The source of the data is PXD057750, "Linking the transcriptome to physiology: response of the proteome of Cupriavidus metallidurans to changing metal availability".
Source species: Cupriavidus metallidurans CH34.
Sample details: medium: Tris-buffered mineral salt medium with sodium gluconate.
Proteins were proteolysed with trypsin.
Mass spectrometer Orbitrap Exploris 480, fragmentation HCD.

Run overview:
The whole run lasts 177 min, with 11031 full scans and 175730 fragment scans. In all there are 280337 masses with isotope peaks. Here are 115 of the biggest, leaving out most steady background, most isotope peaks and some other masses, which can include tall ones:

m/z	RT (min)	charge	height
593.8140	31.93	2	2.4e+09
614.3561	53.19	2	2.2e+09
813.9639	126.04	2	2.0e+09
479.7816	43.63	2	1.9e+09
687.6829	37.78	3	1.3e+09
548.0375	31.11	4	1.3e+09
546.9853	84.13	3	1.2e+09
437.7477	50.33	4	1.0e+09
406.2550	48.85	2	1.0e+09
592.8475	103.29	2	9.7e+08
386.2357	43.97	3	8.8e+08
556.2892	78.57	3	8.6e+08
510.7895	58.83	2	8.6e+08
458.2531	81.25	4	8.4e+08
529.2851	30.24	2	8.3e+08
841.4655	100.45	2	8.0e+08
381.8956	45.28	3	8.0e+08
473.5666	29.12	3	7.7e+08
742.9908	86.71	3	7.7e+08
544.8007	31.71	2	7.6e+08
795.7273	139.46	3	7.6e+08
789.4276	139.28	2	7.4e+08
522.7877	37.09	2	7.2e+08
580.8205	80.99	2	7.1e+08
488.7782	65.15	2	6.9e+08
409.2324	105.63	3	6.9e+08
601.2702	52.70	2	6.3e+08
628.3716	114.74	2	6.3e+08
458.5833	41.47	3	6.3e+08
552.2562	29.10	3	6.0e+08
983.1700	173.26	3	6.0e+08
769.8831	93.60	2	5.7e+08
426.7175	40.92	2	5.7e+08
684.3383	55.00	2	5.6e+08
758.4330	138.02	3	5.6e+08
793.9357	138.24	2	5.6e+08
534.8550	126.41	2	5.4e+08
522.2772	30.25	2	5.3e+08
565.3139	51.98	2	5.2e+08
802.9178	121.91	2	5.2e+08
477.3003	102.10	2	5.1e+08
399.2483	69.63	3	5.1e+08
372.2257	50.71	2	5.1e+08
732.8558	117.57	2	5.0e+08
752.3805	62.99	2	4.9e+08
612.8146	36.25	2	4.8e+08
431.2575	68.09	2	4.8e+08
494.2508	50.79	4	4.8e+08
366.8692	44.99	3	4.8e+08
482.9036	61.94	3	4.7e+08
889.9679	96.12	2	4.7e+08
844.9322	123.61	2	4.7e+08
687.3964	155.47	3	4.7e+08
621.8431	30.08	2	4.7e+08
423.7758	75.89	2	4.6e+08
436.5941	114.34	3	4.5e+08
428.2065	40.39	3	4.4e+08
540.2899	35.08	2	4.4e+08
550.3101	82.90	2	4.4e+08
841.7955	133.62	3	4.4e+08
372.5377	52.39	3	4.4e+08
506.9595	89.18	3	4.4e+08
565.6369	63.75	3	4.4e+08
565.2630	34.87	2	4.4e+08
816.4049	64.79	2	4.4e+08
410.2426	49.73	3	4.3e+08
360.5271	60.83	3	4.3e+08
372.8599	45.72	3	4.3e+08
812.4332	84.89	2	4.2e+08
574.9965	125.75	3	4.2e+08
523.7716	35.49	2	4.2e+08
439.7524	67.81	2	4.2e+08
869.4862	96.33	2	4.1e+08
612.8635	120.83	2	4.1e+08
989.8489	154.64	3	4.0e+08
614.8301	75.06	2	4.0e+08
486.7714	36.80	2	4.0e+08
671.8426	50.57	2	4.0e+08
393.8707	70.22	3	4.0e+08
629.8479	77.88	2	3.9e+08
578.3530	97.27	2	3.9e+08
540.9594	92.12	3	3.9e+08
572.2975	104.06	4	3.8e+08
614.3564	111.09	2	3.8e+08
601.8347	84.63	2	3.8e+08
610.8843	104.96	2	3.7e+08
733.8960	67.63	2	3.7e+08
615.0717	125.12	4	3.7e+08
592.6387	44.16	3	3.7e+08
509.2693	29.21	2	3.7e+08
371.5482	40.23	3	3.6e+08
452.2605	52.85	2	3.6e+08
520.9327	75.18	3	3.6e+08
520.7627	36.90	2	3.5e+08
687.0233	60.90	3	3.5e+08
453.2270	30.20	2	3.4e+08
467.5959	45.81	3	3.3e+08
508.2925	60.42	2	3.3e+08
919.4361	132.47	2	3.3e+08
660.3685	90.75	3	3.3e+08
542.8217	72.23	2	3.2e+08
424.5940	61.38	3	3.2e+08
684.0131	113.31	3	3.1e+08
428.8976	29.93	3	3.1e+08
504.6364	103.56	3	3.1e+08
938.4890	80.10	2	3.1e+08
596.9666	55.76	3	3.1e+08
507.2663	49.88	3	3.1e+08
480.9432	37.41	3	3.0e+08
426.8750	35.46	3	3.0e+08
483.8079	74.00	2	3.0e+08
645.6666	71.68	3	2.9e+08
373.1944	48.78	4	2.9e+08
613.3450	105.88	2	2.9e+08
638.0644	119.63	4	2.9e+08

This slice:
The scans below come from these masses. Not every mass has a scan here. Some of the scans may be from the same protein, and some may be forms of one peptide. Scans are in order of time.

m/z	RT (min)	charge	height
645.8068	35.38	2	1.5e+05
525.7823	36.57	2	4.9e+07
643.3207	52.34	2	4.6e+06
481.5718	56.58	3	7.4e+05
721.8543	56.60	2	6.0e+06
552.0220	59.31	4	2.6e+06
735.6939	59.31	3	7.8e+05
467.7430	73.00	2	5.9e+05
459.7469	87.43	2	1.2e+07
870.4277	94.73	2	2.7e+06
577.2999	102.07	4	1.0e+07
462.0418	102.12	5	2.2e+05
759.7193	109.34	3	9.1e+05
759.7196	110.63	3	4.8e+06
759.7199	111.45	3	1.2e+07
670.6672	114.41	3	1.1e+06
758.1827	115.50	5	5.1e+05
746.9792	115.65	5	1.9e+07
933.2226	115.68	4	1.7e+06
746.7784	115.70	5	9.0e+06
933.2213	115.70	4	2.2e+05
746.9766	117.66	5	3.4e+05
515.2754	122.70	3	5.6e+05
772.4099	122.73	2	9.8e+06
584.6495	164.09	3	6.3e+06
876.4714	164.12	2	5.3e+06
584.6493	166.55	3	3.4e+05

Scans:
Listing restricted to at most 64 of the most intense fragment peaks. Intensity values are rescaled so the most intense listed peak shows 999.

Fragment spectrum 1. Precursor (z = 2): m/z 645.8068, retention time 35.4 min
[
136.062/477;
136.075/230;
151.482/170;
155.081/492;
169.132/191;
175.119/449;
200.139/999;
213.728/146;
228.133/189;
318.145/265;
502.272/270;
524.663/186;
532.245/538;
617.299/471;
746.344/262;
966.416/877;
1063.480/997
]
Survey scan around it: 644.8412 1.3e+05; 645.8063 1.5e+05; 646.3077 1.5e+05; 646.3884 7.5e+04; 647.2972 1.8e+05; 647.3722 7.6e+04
Proposed peptides: {"NIPGYEDAQQR": 0.99}
Protein: Exodeoxyribonuclease III (Xth) (xthA2, Q1LP51)
Peak labels:
imm(Y)	136.075
internal PG	155.081
y1	175.119
a2	200.139
b2	228.133
internal PGY	318.145
y4	502.272
y9²⁺	532.245
y5	617.299
y6	746.344
y8	966.416
y9	1063.480

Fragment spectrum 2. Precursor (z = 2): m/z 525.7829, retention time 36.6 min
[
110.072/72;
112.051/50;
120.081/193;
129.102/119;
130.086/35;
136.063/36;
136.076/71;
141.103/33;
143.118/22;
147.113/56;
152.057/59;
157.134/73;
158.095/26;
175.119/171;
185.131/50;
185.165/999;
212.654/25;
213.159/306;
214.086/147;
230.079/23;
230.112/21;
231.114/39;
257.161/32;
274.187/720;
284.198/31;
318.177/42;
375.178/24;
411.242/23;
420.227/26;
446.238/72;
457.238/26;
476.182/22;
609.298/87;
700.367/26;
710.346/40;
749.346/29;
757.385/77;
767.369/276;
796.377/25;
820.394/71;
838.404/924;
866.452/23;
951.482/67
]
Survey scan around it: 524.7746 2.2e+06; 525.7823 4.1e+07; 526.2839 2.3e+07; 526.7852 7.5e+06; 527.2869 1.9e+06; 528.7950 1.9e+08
Proposed peptides: {"VIAGTYGDVR": 0.99}
Protein: Exodeoxyribonuclease III (Xth) (xthA2, Q1LP51)
Peak labels:
imm(Y)	136.076
y1-NH3	158.095
y1	175.119
a2	185.165
b2	213.159
internal AGT	230.112
y2-NH3	257.161
y2	274.187
b3	284.198
y7-H2O²⁺	375.178
y4	446.238
y5	609.298
y6	710.346
y7	767.369
y8-H2O	820.394
y8	838.404
y9	951.482

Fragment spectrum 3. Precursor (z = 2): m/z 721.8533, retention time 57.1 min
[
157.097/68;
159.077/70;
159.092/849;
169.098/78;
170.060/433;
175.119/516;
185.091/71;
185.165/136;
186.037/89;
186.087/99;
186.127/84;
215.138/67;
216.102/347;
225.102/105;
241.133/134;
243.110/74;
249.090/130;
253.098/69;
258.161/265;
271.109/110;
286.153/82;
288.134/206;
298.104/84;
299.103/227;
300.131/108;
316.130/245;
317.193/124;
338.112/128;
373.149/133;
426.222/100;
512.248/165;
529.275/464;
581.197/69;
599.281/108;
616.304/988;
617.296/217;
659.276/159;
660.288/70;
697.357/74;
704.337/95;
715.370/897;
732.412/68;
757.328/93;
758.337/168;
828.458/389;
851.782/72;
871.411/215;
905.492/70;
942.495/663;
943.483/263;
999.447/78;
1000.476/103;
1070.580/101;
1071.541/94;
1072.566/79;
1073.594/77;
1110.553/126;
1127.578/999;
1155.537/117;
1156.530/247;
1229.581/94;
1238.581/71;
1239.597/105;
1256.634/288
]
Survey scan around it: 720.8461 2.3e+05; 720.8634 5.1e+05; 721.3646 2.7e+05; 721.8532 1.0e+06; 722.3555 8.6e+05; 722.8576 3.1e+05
Proposed peptides: {"WEGQNLVSPQER": 0.99}
Protein: Exodeoxyribonuclease III (Xth) (xthA2, Q1LP51)
Peak labels:
internal SP-CO	157.097
imm(W)	159.092
y1	175.119
internal SP	185.091
internal GQ	186.087
internal QN	243.110
y2-H2O	286.153
a2	288.134
internal GQN	300.131
b2	316.130
b3	373.149
y4-NH3	512.248
y4	529.275
y5-NH3	599.281
y5	616.304
y6-H2O	697.357
y6	715.370
y7	828.458
y8	942.495
y9	1070.580
y10-NH3	1110.553
y10	1127.578
y11-NH3	1239.597
y11	1256.634

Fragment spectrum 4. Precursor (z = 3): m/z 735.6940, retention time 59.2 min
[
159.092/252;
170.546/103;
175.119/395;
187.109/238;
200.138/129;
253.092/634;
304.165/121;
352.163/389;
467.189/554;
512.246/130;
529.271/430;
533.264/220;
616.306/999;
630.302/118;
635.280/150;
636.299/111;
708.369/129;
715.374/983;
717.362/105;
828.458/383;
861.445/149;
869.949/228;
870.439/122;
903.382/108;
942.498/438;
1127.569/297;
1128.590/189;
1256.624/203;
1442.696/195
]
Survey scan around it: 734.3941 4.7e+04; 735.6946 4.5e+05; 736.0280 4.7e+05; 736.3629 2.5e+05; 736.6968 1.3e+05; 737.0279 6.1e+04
Relative to scan 3, the neutral mass is about 762.37 Da heavier. Shared peaks include that scan's y1, y4, y5, y6, y7, y8 and y11.
Proposed peptides: {"DVHDPAKWEGQNLVSPQER": 0.99}
Protein: Exodeoxyribonuclease III (Xth) (xthA2, Q1LP51)
Peak labels:
imm(W)	159.092
y1	175.119
a2	187.109
internal AK	200.138
internal HD	253.092
y2	304.165
b3	352.163
b4	467.189
y4-NH3	512.246
y4	529.271
y5	616.306
b6	635.280
y6	715.374
y7	828.458
y15²⁺	869.949
y8	942.498
y11	1256.624
y12	1442.696

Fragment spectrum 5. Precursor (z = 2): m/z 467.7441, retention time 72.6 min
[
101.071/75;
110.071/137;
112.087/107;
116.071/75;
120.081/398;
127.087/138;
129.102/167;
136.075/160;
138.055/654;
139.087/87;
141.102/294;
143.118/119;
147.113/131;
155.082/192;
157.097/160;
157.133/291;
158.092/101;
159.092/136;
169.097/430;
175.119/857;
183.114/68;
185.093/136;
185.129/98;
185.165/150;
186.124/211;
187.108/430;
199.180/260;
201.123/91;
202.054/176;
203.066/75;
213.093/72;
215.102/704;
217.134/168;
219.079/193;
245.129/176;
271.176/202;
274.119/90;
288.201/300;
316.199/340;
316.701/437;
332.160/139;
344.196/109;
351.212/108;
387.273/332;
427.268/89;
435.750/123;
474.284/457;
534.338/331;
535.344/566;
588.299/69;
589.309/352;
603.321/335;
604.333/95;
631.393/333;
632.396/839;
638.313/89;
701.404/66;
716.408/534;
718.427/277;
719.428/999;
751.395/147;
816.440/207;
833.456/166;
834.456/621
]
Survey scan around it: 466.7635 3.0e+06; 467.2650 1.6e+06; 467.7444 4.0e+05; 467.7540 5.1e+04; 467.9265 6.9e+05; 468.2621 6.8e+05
Proposed peptides: {"AM(+15.99)IEWLR": 0.99}
Protein: Exodeoxyribonuclease III (Xth) (xthA2, Q1LP51)
Peak labels:
imm(R-NH3)	112.087
b2-CH4SO	155.082
y1-NH3	158.092
imm(W)	159.092
y1	175.119
b2	219.079
y2-NH3	271.176
y2	288.201
b3	332.160
y3	474.284
y4	603.321
y5	716.408
Apparently also in the isolation window: VDSPFVLR/2 at m/z 466.76, with b2 215.102, y3 387.273, y4 534.338, y5 631.393, y6 718.427, y7 833.456

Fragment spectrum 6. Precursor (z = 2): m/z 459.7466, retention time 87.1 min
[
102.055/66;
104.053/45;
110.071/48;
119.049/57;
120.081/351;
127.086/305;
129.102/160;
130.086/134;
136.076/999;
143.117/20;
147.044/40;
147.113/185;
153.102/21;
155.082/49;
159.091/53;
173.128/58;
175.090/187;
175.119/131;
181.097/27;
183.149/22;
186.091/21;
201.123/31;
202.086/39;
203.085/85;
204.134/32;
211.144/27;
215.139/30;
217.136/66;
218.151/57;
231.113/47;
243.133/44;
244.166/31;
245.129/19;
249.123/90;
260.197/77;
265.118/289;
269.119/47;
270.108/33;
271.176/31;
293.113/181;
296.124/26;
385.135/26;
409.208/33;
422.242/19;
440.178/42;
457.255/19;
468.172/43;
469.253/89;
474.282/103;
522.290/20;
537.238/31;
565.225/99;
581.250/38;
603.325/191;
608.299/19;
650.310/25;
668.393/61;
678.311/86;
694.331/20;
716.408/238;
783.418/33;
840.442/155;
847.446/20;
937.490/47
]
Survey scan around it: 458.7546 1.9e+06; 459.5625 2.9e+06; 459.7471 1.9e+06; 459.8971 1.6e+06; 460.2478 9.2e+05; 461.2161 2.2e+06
Against scan 5, this peptide measures about 16.00 Da lighter. Recurring here: scan 5's y1, y3, y4 and y5. Moved by the same mass: scan 5's b2 to 203.085.
Proposed peptides: {"AMIEWLR": 0.99}
Protein: Exodeoxyribonuclease III (Xth) (xthA2, Q1LP51)
Peak labels:
imm(E)	102.055
imm(M)	104.053
imm(W)	159.091
a2	175.090
y1	175.119
b2	203.085
y2-NH3	271.176
y3-NH3	457.255
y3	474.282
y4	603.325
y5	716.408
y6	847.446

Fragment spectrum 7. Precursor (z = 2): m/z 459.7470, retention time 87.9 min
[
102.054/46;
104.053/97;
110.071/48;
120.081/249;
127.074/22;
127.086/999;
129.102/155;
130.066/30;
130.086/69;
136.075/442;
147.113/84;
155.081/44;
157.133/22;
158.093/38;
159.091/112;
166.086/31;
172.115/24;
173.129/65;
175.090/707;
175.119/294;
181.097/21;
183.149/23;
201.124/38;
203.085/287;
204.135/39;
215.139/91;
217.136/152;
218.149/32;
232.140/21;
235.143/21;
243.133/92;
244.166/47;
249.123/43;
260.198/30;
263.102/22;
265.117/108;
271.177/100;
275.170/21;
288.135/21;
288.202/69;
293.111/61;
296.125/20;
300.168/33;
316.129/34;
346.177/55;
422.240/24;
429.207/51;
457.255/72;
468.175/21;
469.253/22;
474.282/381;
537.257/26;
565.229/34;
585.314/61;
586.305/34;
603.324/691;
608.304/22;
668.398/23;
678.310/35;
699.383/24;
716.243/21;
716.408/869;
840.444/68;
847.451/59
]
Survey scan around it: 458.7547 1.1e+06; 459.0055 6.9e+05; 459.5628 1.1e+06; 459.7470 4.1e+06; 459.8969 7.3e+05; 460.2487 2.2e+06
Same precursor as scan 6. Shared peaks include that scan's b2, y1, y3, y4, y5 and y6.
Proposed peptides: {"AMIEWLR": 0.99}
Protein: Exodeoxyribonuclease III (Xth) (xthA2, Q1LP51)
Peak labels:
imm(E)	102.054
imm(M)	104.053
y1-NH3	158.093
imm(W)	159.091
a2	175.090
y1	175.119
b2	203.085
internal IE-CO	215.139
internal IE	243.133
y2-NH3	271.177
internal EW-CO	288.135
y2	288.202
internal WL	300.168
internal EW	316.129
y3-NH3	457.255
y3	474.282
y4-H2O	585.314
y4	603.324
y5-NH3	699.383
y5	716.408
y6	847.451

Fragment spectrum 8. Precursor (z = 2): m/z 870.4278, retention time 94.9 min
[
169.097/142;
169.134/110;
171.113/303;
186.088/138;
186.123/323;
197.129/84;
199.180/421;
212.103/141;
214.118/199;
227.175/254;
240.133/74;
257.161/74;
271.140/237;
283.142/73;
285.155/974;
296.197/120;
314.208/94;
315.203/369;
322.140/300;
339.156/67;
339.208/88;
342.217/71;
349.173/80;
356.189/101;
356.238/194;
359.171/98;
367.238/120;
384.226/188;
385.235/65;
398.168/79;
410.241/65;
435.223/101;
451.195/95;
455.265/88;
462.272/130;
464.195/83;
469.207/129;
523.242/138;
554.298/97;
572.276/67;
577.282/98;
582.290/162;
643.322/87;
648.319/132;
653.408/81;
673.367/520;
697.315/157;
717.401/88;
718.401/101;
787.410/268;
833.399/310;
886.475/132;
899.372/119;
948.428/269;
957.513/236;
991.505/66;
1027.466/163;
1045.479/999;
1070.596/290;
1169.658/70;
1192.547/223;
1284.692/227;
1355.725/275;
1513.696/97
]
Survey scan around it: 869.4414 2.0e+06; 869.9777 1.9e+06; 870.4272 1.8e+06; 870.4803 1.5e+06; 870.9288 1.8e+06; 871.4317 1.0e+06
Proposed peptides: {"LISAYFPN(+0.98)GQALDSDK": 0.99}
Protein: Exodeoxyribonuclease III (Xth) (xthA2, Q1LP51)
Peak labels:
a2	199.180
b2	227.175
b3-H2O	296.197
b3	314.208
internal SAY	322.140
y3	349.173
b4-H2O	367.238
internal PN(+0.98)GQ	398.168
internal ISAY	435.223
y4	464.195
internal SAYF	469.207
y10²⁺	523.242
y5	577.282
internal PN(+0.98)GQAL	582.290
y6	648.319
y8	833.399
y9	948.428
y10-H2O	1027.466
y10	1045.479
y11	1192.547

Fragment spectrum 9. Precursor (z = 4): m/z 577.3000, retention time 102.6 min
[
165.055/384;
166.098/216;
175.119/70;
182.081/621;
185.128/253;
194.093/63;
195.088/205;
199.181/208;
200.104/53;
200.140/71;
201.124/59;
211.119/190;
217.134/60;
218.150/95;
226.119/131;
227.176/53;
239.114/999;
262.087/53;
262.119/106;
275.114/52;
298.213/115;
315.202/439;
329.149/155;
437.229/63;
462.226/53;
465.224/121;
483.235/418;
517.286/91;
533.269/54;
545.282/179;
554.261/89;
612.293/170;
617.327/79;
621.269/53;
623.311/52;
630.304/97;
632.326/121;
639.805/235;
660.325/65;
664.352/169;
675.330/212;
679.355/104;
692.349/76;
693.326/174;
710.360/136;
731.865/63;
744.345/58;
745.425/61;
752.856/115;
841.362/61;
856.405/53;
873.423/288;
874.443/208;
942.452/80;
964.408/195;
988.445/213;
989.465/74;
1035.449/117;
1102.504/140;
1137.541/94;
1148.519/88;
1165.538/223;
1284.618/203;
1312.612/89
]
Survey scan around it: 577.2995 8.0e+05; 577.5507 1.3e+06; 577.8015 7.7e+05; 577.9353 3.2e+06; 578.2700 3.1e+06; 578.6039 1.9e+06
Proposed peptides: {"LALLGDFNIAPEDRDVHDPAK": 0.90}
Protein: Exodeoxyribonuclease III (Xth) (xthA2, Q1LP51)
Peak labels:
b2	185.128
y2-H2O	200.140
y2-NH3	201.124
y2	218.150
b3	298.213
y3	315.202
y11²⁺	639.805
y12²⁺	675.330
y13²⁺	731.865

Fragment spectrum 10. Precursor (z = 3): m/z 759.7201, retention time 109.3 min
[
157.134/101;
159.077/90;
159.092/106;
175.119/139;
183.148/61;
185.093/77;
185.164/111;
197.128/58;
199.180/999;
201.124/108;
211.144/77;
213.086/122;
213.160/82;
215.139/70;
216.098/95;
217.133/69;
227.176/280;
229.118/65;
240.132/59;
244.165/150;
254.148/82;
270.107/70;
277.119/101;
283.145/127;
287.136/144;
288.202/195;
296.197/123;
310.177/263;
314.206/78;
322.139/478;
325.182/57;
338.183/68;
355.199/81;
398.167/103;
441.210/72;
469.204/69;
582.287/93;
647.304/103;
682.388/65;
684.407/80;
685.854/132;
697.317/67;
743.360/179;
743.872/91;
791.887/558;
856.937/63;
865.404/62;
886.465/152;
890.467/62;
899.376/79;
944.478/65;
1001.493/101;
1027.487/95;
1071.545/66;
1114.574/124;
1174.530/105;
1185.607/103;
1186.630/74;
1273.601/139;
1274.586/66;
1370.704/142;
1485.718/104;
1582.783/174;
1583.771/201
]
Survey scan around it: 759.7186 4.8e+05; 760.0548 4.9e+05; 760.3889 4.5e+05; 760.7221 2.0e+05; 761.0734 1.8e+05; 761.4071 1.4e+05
Relative to scan 8, the neutral mass is about 537.30 Da heavier. Shared peaks include scan 8's b2 and b3. Moved by the same mass: that scan's y3 to 886.465 (y7 here), y4 to 1001.493 (y8 here), y5 to 1114.574 (y9 here), y6 to 1185.607 (y10 here), y8 to 1370.704 (y12 here).
Proposed peptides: {"LISAYFPN(+0.98)GQALDSDKFVYK": 0.90}
Protein: Exodeoxyribonuclease III (Xth) (xthA2, Q1LP51)
Peak labels:
internal SA	159.077
internal PN(+0.98)-CO	185.093
a2	199.180
internal IS	201.124
internal PN(+0.98)	213.086
b2	227.176
internal LD	229.118
internal PN(+0.98)G	270.107
b3-H2O	296.197
y2	310.177
b3	314.206
internal SAY	322.139
internal PN(+0.98)GQ	398.167
internal SAYF	469.204
internal PN(+0.98)GQAL	582.287
y5	684.407
y12²⁺	685.854
y13²⁺	743.360
y14²⁺	791.887
y7	886.465
y8	1001.493
y9	1114.574
y10	1185.607
y12	1370.704
y13	1485.718
y14	1582.783

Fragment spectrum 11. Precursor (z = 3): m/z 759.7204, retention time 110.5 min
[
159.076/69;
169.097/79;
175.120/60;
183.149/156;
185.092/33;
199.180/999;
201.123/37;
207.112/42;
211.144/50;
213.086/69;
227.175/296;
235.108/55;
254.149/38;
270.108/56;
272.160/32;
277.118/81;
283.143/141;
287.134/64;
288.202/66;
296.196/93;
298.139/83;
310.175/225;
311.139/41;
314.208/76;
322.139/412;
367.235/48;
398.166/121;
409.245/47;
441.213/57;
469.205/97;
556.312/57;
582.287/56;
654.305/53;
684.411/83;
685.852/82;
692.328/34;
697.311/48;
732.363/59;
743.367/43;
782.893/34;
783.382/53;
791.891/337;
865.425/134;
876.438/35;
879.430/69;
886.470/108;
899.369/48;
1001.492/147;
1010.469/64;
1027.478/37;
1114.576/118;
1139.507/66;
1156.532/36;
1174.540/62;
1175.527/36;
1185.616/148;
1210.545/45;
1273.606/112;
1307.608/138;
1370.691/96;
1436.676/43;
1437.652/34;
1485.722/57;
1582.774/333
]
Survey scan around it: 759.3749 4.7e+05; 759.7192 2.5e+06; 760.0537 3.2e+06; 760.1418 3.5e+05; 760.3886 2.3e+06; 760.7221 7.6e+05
The same precursor as scan 10. Shared peaks include that scan's y9, y10, y12, y12²⁺, y13, y13²⁺, y14 and y14²⁺.
Proposed peptides: {"LISAYFPN(+0.98)GQALDSDKFVYK": 0.99}
Protein: Exodeoxyribonuclease III (Xth) (xthA2, Q1LP51)
Peak labels:
internal SA	159.076
internal PN(+0.98)-CO	185.092
a2	199.180
internal IS	201.123
internal AY-CO	207.112
internal PN(+0.98)	213.086
b2	227.175
internal AY	235.108
internal ISA-H2O	254.149
internal PN(+0.98)G	270.108
internal ISA	272.160
internal YF-CO	283.143
b3-H2O	296.196
y2	310.175
internal YF	311.139
b3	314.208
internal SAY	322.139
b4-H2O	367.235
internal PN(+0.98)GQ	398.166
y3	409.245
internal SAYF	469.205
y4	556.312
internal PN(+0.98)GQAL	582.287
y5	684.411
y12²⁺	685.852
y13²⁺	743.367
y14-H2O²⁺	782.893
y14-NH3²⁺	783.382
y14²⁺	791.891
y15²⁺	865.425
y7	886.470
y8	1001.492
y9	1114.576
y10	1185.616
y12	1370.691
y13	1485.722
y14	1582.774

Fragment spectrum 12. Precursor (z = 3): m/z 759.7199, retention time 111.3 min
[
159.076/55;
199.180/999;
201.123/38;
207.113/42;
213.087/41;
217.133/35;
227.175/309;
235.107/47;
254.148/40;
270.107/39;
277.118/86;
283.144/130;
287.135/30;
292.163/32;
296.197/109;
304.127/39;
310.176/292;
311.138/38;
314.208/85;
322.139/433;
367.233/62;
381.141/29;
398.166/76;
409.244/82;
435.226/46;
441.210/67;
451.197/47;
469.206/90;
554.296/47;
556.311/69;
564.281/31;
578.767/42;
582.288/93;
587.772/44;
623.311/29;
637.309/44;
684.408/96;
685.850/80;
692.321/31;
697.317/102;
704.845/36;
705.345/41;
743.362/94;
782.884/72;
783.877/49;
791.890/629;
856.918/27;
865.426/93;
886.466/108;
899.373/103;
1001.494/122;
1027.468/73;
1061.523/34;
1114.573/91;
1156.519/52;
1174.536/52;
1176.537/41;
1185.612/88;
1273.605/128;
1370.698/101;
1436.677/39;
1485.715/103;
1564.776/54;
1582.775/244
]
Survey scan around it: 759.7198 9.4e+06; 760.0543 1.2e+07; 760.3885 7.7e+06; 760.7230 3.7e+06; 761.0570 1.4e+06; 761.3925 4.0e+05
Same precursor as scan 10, but 2 min later. Shared peaks include that scan's y9, y10, y12, y12²⁺, y13, y13²⁺, y14 and y14²⁺.
Proposed peptides: {"LISAYFPN(+0.98)GQALDSDKFVYK": 0.99}
Protein: Exodeoxyribonuclease III (Xth) (xthA2, Q1LP51)
Peak labels:
internal SA	159.076
a2	199.180
internal IS	201.123
internal AY-CO	207.113
internal PN(+0.98)	213.087
b2	227.175
internal AY	235.107
internal PN(+0.98)G	270.107
internal YF-CO	283.144
y2-H2O	292.163
b3-H2O	296.197
internal SAY-H2O	304.127
y2	310.176
internal YF	311.138
b3	314.208
internal SAY	322.139
b4-H2O	367.233
internal PN(+0.98)GQ	398.166
y3	409.244
y7-NH3²⁺	435.226
internal SAYF	469.206
y4	556.311
internal PN(+0.98)GQAL	582.288
y5	684.408
y12²⁺	685.850
y13²⁺	743.362
y14-H2O²⁺	782.884
y14²⁺	791.890
y15-NH3²⁺	856.918
y15²⁺	865.426
y7	886.466
y8	1001.494
y9	1114.573
y10	1185.612
y12	1370.698
y13	1485.715
y14-H2O	1564.776
y14	1582.775

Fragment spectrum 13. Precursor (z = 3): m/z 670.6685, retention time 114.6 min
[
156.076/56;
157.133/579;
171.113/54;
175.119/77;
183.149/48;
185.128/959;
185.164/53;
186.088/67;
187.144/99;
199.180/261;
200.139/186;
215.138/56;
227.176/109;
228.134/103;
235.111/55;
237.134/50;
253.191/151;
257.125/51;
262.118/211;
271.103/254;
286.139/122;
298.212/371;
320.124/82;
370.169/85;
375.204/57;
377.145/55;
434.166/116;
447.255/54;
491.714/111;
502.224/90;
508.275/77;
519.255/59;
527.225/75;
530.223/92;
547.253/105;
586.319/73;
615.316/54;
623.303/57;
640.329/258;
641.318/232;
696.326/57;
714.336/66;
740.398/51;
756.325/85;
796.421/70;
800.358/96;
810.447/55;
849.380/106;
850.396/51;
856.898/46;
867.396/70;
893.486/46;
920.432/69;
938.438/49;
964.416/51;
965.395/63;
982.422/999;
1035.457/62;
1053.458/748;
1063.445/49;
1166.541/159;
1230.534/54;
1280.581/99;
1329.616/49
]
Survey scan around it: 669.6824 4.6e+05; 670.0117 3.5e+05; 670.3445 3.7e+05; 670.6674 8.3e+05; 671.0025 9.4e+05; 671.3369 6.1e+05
Relative to scan 9, this peptide measures about 296.19 Da lighter. The peaks in common include that scan's b2 and b3. Moved by the same mass, divided by the ion's charge: that scan's y11²⁺ to 491.714 (y8²⁺ here).
Proposed peptides: {"LALLGDFNIAPEDRDVHD": 0.99}
Protein: Exodeoxyribonuclease III (Xth) (xthA2, Q1LP51)
Peak labels:
a2	157.133
internal LG	171.113
b2	185.128
internal LL-CO	199.180
internal NI-CO	200.139
internal LL	227.176
internal NI	228.134
internal VH	237.134
internal FN	262.118
y2	271.103
internal LGD	286.139
b3	298.212
internal GDF	320.124
y3	370.169
internal FNI	375.204
internal DFN	377.145
internal GDFN	434.166
y8²⁺	491.714
y12²⁺	714.336
y6	756.325
y14²⁺	800.358
y15²⁺	856.898
y8-H2O	964.416
y8-NH3	965.395
y8	982.422
y9	1053.458
y10	1166.541
y11	1280.581

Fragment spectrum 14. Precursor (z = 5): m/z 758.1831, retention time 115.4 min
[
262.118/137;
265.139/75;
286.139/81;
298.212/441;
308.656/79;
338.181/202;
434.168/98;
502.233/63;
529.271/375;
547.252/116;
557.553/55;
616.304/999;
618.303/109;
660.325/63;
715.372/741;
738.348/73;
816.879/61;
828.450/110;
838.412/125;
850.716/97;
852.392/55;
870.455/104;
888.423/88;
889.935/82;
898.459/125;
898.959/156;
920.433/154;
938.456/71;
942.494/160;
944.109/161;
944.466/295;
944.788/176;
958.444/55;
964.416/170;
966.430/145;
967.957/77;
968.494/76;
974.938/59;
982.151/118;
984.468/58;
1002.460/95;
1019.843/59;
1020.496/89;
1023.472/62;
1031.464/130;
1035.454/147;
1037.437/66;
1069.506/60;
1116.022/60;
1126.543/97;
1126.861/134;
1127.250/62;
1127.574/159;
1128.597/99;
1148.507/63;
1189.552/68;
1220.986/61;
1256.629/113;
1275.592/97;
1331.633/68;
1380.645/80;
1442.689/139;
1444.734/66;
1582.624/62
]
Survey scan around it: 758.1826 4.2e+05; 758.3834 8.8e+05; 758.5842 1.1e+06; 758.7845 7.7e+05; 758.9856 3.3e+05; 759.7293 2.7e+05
Proposed peptides: {"LALLGDFNIAPEDRDVHDPAK(+57.02)WEGQNLVSPQER": 0.35}
Protein: Exodeoxyribonuclease III (Xth) (xthA2, Q1LP51), if the peptide is right
Peak labels:
internal FN	262.118
y4²⁺	265.139
internal LGD	286.139
b3	298.212
y5²⁺	308.656
internal GDFN	434.168
y4	529.271
y5	616.304
y6	715.372
y7	828.450
b16²⁺	870.455
y15-NH3²⁺	889.935
y15²⁺	898.459
y15²⁺ M+1	898.959
y23³⁺	920.433
y8	942.494
y24³⁺	944.109
y26³⁺	1019.843
y10	1127.574
y11	1256.629
y22²⁺	1331.633
y12	1442.689

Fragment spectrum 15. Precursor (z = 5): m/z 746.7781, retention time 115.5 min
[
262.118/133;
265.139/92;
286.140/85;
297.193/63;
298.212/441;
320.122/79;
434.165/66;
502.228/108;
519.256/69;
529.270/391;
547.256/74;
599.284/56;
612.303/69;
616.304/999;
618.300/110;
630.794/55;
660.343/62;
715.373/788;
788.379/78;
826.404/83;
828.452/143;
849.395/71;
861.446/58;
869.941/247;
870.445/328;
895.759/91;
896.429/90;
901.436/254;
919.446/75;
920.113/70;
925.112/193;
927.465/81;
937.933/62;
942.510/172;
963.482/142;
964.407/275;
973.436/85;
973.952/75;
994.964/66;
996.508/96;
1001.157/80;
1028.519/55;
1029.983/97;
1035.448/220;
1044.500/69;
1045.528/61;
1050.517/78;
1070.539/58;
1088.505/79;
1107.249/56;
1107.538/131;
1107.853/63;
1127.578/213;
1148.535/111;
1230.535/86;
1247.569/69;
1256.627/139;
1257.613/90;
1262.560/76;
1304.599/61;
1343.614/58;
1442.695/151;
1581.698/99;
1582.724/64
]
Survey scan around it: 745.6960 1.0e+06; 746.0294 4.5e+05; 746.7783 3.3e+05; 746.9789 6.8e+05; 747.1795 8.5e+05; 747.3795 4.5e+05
Relative to scan 4, this peptide measures about 1524.79 Da heavier. Shared peaks include that scan's y4, y5, y6, y7, y8, y11, y12 and y15²⁺.
Proposed peptides: {"LALLGDFNIAPEDRDVHDPAKWEGQNLVSPQER": 0.99}
Protein: Exodeoxyribonuclease III (Xth) (xthA2, Q1LP51)
Peak labels:
internal FN	262.118
y4²⁺	265.139
internal LGD	286.140
internal PAK	297.193
b3	298.212
internal GDF	320.122
internal GDFN	434.165
y4	529.270
y5-NH3	599.284
y5	616.304
y6	715.373
y7	828.452
b16-H2O²⁺	861.446
y15²⁺	869.941
b16²⁺	870.445
y23³⁺	901.436
y24³⁺	925.112
y16²⁺	927.465
y8	942.510
b18²⁺	996.508
y18²⁺	1045.528
y9	1070.539
y10	1127.578
y11	1256.627
y12	1442.695

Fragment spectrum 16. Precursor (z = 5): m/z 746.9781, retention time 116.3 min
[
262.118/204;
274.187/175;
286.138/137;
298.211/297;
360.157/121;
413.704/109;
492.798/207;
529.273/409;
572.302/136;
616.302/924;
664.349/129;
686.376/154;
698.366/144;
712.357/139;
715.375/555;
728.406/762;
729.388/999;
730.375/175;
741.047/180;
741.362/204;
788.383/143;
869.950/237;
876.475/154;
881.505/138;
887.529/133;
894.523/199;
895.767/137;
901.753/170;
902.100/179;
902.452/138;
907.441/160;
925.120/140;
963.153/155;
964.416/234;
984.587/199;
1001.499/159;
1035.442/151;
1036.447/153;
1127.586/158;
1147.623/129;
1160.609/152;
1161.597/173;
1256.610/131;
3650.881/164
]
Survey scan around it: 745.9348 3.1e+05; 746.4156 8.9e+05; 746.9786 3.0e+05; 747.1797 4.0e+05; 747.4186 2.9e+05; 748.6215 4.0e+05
Proposed peptides: {"LALLGDFNIAPEDRDVHDPAKWEGQNLVSPQER picked at isotope +1": 0.85}
Protein: Exodeoxyribonuclease III (Xth) (xthA2, Q1LP51)
Peak labels:
internal LGD	286.138
b3	298.211
y4	529.273
y5	616.302
y6	715.375
y15²⁺	869.950
y24³⁺	925.120
y10	1127.586
y11	1256.610

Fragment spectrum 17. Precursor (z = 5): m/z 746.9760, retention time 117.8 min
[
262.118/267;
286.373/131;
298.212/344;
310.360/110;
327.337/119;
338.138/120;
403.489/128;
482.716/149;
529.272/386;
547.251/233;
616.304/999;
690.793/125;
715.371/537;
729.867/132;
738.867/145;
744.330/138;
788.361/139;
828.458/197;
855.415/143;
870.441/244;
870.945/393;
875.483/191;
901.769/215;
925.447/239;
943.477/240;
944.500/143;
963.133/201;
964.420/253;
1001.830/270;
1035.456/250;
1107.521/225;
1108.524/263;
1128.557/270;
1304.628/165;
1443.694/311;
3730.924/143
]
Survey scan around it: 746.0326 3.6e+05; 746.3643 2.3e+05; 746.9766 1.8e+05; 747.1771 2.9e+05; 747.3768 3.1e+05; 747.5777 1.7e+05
Compared with scan 15, this peptide measures about 0.99 Da heavier. Shared peaks include scan 15's b3, b16²⁺, y4, y5, y6 and y7. Moved by the same mass, divided by the ion's charge: scan 15's y10 to 1128.557, y12 to 1443.694, y23³⁺ to 901.769, y24³⁺ to 925.447.
Proposed peptides: {"LALLGDFNIAPEDRDVHDPAKWEGQN(+0.98)LVSPQER": 0.90}
Protein: Exodeoxyribonuclease III (Xth) (xthA2, Q1LP51)
Peak labels:
internal FN	262.118
b3	298.212
y4	529.272
y5	616.304
y6	715.371
y7	828.458
b16²⁺	870.441
b16²⁺ M+1	870.945
y23³⁺	901.769
y24³⁺	925.447
y8	943.477
y25³⁺	963.133
y29³⁺	1107.521
y10	1128.557
y12	1443.694

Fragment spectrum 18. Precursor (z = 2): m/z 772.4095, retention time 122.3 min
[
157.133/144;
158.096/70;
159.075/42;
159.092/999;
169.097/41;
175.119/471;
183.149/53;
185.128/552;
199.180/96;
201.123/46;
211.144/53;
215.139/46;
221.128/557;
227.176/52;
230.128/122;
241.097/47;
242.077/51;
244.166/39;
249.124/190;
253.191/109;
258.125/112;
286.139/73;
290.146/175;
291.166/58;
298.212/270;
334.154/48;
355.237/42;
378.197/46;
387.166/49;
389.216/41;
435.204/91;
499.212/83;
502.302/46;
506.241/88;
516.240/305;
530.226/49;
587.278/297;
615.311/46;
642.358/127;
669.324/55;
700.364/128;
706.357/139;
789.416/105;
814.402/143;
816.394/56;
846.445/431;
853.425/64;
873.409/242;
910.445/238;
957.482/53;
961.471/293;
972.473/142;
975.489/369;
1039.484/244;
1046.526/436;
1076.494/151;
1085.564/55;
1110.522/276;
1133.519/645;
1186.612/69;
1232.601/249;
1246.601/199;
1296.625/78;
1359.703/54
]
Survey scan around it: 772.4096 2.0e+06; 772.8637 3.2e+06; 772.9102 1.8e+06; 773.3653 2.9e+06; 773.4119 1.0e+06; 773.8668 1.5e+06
Relative to scan 13, the neutral mass is about 466.18 Da lighter. The peaks in common include that scan's b2 and b3. Moved by the same mass: that scan's y6 to 290.146 (y2 here), y8 to 516.240 (y4 here), y9 to 587.278 (y5 here), y10 to 700.364 (y6 here), y11 to 814.402 (y7 here).
Proposed peptides: {"LALLGDFNIAPEDR": 0.99}
Protein: Exodeoxyribonuclease III (Xth) (xthA2, Q1LP51)
Peak labels:
a2	157.133
y1	175.119
b2	185.128
internal LGD	286.139
y2	290.146
b3	298.212
y4-NH3	499.212
y4	516.240
y5	587.278
y6	700.364
y7	814.402
y8	961.471
y9	1076.494
y10	1133.519
y11	1246.601
Apparently also in the isolation window: TFWAEGFGM(+15.99)LVDR/2 at m/z 772.86, with b2 249.124, y3 389.216, b3 435.204, b4 506.241, y6 706.357, y7 853.425, y8 910.445, y9 1039.484, y10 1110.522

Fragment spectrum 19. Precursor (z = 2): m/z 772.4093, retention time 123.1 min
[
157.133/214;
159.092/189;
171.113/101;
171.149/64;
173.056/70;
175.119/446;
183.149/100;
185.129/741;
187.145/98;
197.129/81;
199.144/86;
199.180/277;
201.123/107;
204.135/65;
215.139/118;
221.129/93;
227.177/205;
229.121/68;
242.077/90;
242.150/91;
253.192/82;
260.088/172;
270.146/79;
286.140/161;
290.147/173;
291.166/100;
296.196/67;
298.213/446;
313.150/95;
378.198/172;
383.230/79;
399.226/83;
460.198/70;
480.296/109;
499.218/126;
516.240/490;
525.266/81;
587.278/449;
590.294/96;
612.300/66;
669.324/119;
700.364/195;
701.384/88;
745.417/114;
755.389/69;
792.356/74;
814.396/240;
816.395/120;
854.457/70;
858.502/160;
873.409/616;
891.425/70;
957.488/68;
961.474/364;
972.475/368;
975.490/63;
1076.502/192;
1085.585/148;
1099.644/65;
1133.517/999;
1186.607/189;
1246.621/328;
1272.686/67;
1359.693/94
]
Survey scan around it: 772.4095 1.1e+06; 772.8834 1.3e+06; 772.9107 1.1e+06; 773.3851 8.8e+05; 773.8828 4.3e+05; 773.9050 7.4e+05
Same precursor as scan 18. Shared peaks include that scan's y1, y2, y4, y5, y6, y8, y9 and y10.
Proposed peptides: {"LALLGDFNIAPEDR": 0.99}
Protein: Exodeoxyribonuclease III (Xth) (xthA2, Q1LP51)
Peak labels:
a2	157.133
internal LG	171.113
y1	175.119
b2	185.129
internal LL-CO	199.180
internal LL	227.177
internal LGD	286.140
y2	290.147
b3	298.213
internal LLGD	399.226
y4-NH3	499.218
y4	516.240
y5	587.278
y6	700.364
y8	961.474
y9	1076.502
y10	1133.517
y12	1359.693
Apparently also in the isolation window: GDSVTLVGFGSFSSGK/2 at m/z 772.88, with b2 173.056, y2 204.135, b3 260.088, y3 291.166, y4 378.198, y5 525.266, y6 612.300, y7 669.324, y8 816.395, y9 873.409, y10 972.475, y12 1186.607

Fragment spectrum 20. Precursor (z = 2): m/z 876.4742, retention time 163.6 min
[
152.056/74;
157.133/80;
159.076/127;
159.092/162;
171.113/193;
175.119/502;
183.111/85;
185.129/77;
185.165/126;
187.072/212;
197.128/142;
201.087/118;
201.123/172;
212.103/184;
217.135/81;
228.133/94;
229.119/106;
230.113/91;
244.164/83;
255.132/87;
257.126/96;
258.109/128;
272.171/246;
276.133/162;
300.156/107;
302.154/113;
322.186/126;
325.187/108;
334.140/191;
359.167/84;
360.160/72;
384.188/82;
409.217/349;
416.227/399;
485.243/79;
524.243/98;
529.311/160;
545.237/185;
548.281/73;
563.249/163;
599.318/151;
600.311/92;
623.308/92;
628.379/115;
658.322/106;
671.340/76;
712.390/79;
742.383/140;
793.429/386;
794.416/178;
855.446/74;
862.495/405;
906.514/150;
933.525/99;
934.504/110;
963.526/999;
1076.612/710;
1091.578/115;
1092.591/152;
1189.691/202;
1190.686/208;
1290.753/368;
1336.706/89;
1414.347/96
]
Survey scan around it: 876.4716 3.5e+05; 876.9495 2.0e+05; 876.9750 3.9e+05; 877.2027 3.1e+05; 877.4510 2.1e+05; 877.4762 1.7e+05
Proposed peptides: {"DAFQTLIGLGLVDSFR": 0.99}
Protein: Exodeoxyribonuclease III (Xth) (xthA2, Q1LP51)
Peak labels:
a2	159.076
y1	175.119
b2	187.072
internal QT-H2O	212.103
internal GLG	228.133
internal QT	230.113
internal FQ	276.133
y2	322.186
b3	334.140
y3	409.217
y4	524.243
b5-H2O	545.237
b5	563.249
y5	623.308
b6-H2O	658.322
y7	793.429
y8	906.514
y9	963.526
y10	1076.612
y11	1189.691
y11 M+1	1190.686
y12	1290.753
Apparently also in the isolation window: AVMLAANAIVAGEAEIVVAGGMENMSAAPHVLPGSR/4 at m/z 876.70, with b2 171.113, b3 302.154, y4 416.227, y5 529.311, y6 628.379, y8 862.495, y9 933.525

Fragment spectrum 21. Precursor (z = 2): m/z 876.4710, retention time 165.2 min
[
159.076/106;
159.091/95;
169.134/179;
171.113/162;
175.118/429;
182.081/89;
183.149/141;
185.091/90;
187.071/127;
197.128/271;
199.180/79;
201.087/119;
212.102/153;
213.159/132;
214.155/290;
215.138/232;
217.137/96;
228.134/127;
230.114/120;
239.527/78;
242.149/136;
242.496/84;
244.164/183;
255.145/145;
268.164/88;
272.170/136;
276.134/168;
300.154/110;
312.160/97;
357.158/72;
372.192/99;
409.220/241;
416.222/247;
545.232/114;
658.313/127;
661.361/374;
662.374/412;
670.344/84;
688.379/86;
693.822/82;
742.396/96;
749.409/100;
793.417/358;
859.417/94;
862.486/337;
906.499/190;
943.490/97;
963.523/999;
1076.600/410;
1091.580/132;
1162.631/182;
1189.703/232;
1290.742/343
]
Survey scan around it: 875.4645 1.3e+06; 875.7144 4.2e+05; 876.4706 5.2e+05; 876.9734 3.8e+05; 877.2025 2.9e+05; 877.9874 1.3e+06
Same precursor as scan 20, but 2 min later. Recurring here: scan 20's y1, y3, y7, y8, y9, y10, y11 and y12.
Proposed peptides: {"DAFQTLIGLGLVDSFR": 0.99}
Protein: Exodeoxyribonuclease III (Xth) (xthA2, Q1LP51)
Peak labels:
a2	159.076
y1	175.118
b2	187.071
internal GLG	228.134
y3	409.220
b5-H2O	545.232
b6-H2O	658.313
y7	793.417
y8	906.499
y9	963.523
y10	1076.600
y11	1189.703
y12	1290.742

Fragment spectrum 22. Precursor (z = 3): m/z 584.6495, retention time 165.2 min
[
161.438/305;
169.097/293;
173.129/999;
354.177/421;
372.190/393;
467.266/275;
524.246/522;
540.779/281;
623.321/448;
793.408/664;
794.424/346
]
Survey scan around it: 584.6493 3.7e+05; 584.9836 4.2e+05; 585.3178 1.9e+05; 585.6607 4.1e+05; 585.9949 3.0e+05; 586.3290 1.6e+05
Proposed peptides: {"DAFQTLIGLGLVDSFR": 0.60}
Protein: Exodeoxyribonuclease III (Xth) (xthA2, Q1LP51), if the peptide is right
Peak labels:
y4	524.246
y5	623.321
y7	793.408

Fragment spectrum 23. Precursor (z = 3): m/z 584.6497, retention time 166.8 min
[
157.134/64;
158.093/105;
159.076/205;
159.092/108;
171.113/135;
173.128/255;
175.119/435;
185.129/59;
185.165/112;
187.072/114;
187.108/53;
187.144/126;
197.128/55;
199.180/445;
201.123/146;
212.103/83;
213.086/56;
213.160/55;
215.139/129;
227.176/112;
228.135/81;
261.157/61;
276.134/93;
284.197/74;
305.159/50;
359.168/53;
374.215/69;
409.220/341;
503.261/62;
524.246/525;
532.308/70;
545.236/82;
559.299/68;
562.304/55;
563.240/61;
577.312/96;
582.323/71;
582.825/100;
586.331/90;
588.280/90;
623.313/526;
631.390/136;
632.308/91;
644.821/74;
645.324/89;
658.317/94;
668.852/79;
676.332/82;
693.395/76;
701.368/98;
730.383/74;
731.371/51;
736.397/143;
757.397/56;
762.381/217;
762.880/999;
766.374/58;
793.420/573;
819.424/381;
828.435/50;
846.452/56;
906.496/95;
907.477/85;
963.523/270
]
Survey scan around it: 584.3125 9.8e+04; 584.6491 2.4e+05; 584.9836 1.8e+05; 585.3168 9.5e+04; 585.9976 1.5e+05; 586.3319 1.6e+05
Same neutral mass as scan 21, at another charge, but 2 min later. Recurring here: that scan's b2, y1, y3, y7, y8 and y9.
Proposed peptides: {"DAFQTLIGLGLVDSFR": 0.99}
Protein: Exodeoxyribonuclease III (Xth) (xthA2, Q1LP51)
Peak labels:
y1-NH3	158.093
a2	159.076
internal IG	171.113
y1	175.119
internal LV-CO	185.165
b2	187.072
internal TL-CO	187.144
internal TL-H2O	197.128
internal LI-CO	199.180
internal LV	213.160
internal TL	215.139
internal LI	227.176
internal GLG	228.135
internal FQ	276.134
internal LIG	284.197
y2-NH3	305.159
y3	409.220
y4	524.246
b5-H2O	545.236
b5	563.240
y5	623.313
b6-H2O	658.317
b6	676.332
y6	736.397
y7	793.420
b8-H2O	828.435
y8	906.496
y9	963.523

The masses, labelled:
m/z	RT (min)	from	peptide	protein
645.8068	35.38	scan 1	NIPGYEDAQQR	xthA2
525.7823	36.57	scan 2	VIAGTYGDVR	xthA2
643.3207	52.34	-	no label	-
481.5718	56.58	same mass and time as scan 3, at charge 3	WEGQNLVSPQER	xthA2
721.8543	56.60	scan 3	WEGQNLVSPQER	xthA2
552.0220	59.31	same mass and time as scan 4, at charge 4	DVHDPAKWEGQNLVSPQER	xthA2
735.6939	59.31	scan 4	DVHDPAKWEGQNLVSPQER	xthA2
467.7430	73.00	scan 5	AM(+15.99)IEWLR	xthA2
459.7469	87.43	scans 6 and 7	AMIEWLR	xthA2
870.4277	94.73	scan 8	LISAYFPN(+0.98)GQALDSDK	xthA2
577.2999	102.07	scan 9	LALLGDFNIAPEDRDVHDPAK	xthA2
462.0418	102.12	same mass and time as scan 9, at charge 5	LALLGDFNIAPEDRDVHDPAK	xthA2
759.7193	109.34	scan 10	LISAYFPN(+0.98)GQALDSDKFVYK	xthA2
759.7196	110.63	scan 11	LISAYFPN(+0.98)GQALDSDKFVYK	xthA2
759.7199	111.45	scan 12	LISAYFPN(+0.98)GQALDSDKFVYK	xthA2
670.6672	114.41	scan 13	LALLGDFNIAPEDRDVHD	xthA2
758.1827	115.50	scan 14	LALLGDFNIAPEDRDVHDPAK(+57.02)WEGQNLVSPQER (only a guess)	xthA2, if the peptide is right
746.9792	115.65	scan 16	LALLGDFNIAPEDRDVHDPAKWEGQNLVSPQER picked at isotope +1	xthA2
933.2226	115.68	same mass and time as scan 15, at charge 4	LALLGDFNIAPEDRDVHDPAKWEGQNLVSPQER	xthA2
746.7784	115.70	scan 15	LALLGDFNIAPEDRDVHDPAKWEGQNLVSPQER	xthA2
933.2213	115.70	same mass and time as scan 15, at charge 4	LALLGDFNIAPEDRDVHDPAKWEGQNLVSPQER	xthA2
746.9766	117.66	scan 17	LALLGDFNIAPEDRDVHDPAKWEGQN(+0.98)LVSPQER	xthA2
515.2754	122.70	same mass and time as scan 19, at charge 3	LALLGDFNIAPEDR	xthA2
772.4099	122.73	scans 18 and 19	LALLGDFNIAPEDR	xthA2
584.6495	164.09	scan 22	DAFQTLIGLGLVDSFR (uncertain)	xthA2, if the peptide is right
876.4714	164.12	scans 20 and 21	DAFQTLIGLGLVDSFR	xthA2
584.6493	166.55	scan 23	DAFQTLIGLGLVDSFR	xthA2

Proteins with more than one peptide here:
- Scans 1, 2, 3, 4, 5, 6, 7, 8, 9, 10, 11, 12, 13, 15, 16, 17, 18, 19, 20, 21 and 23: 12 peptides of Exodeoxyribonuclease III (Xth) (xthA2, Q1LP51). These scans cover residues 88-128, 134-140 and 149-197 of its 265 residues. Scans 14 and 22 may belong here too.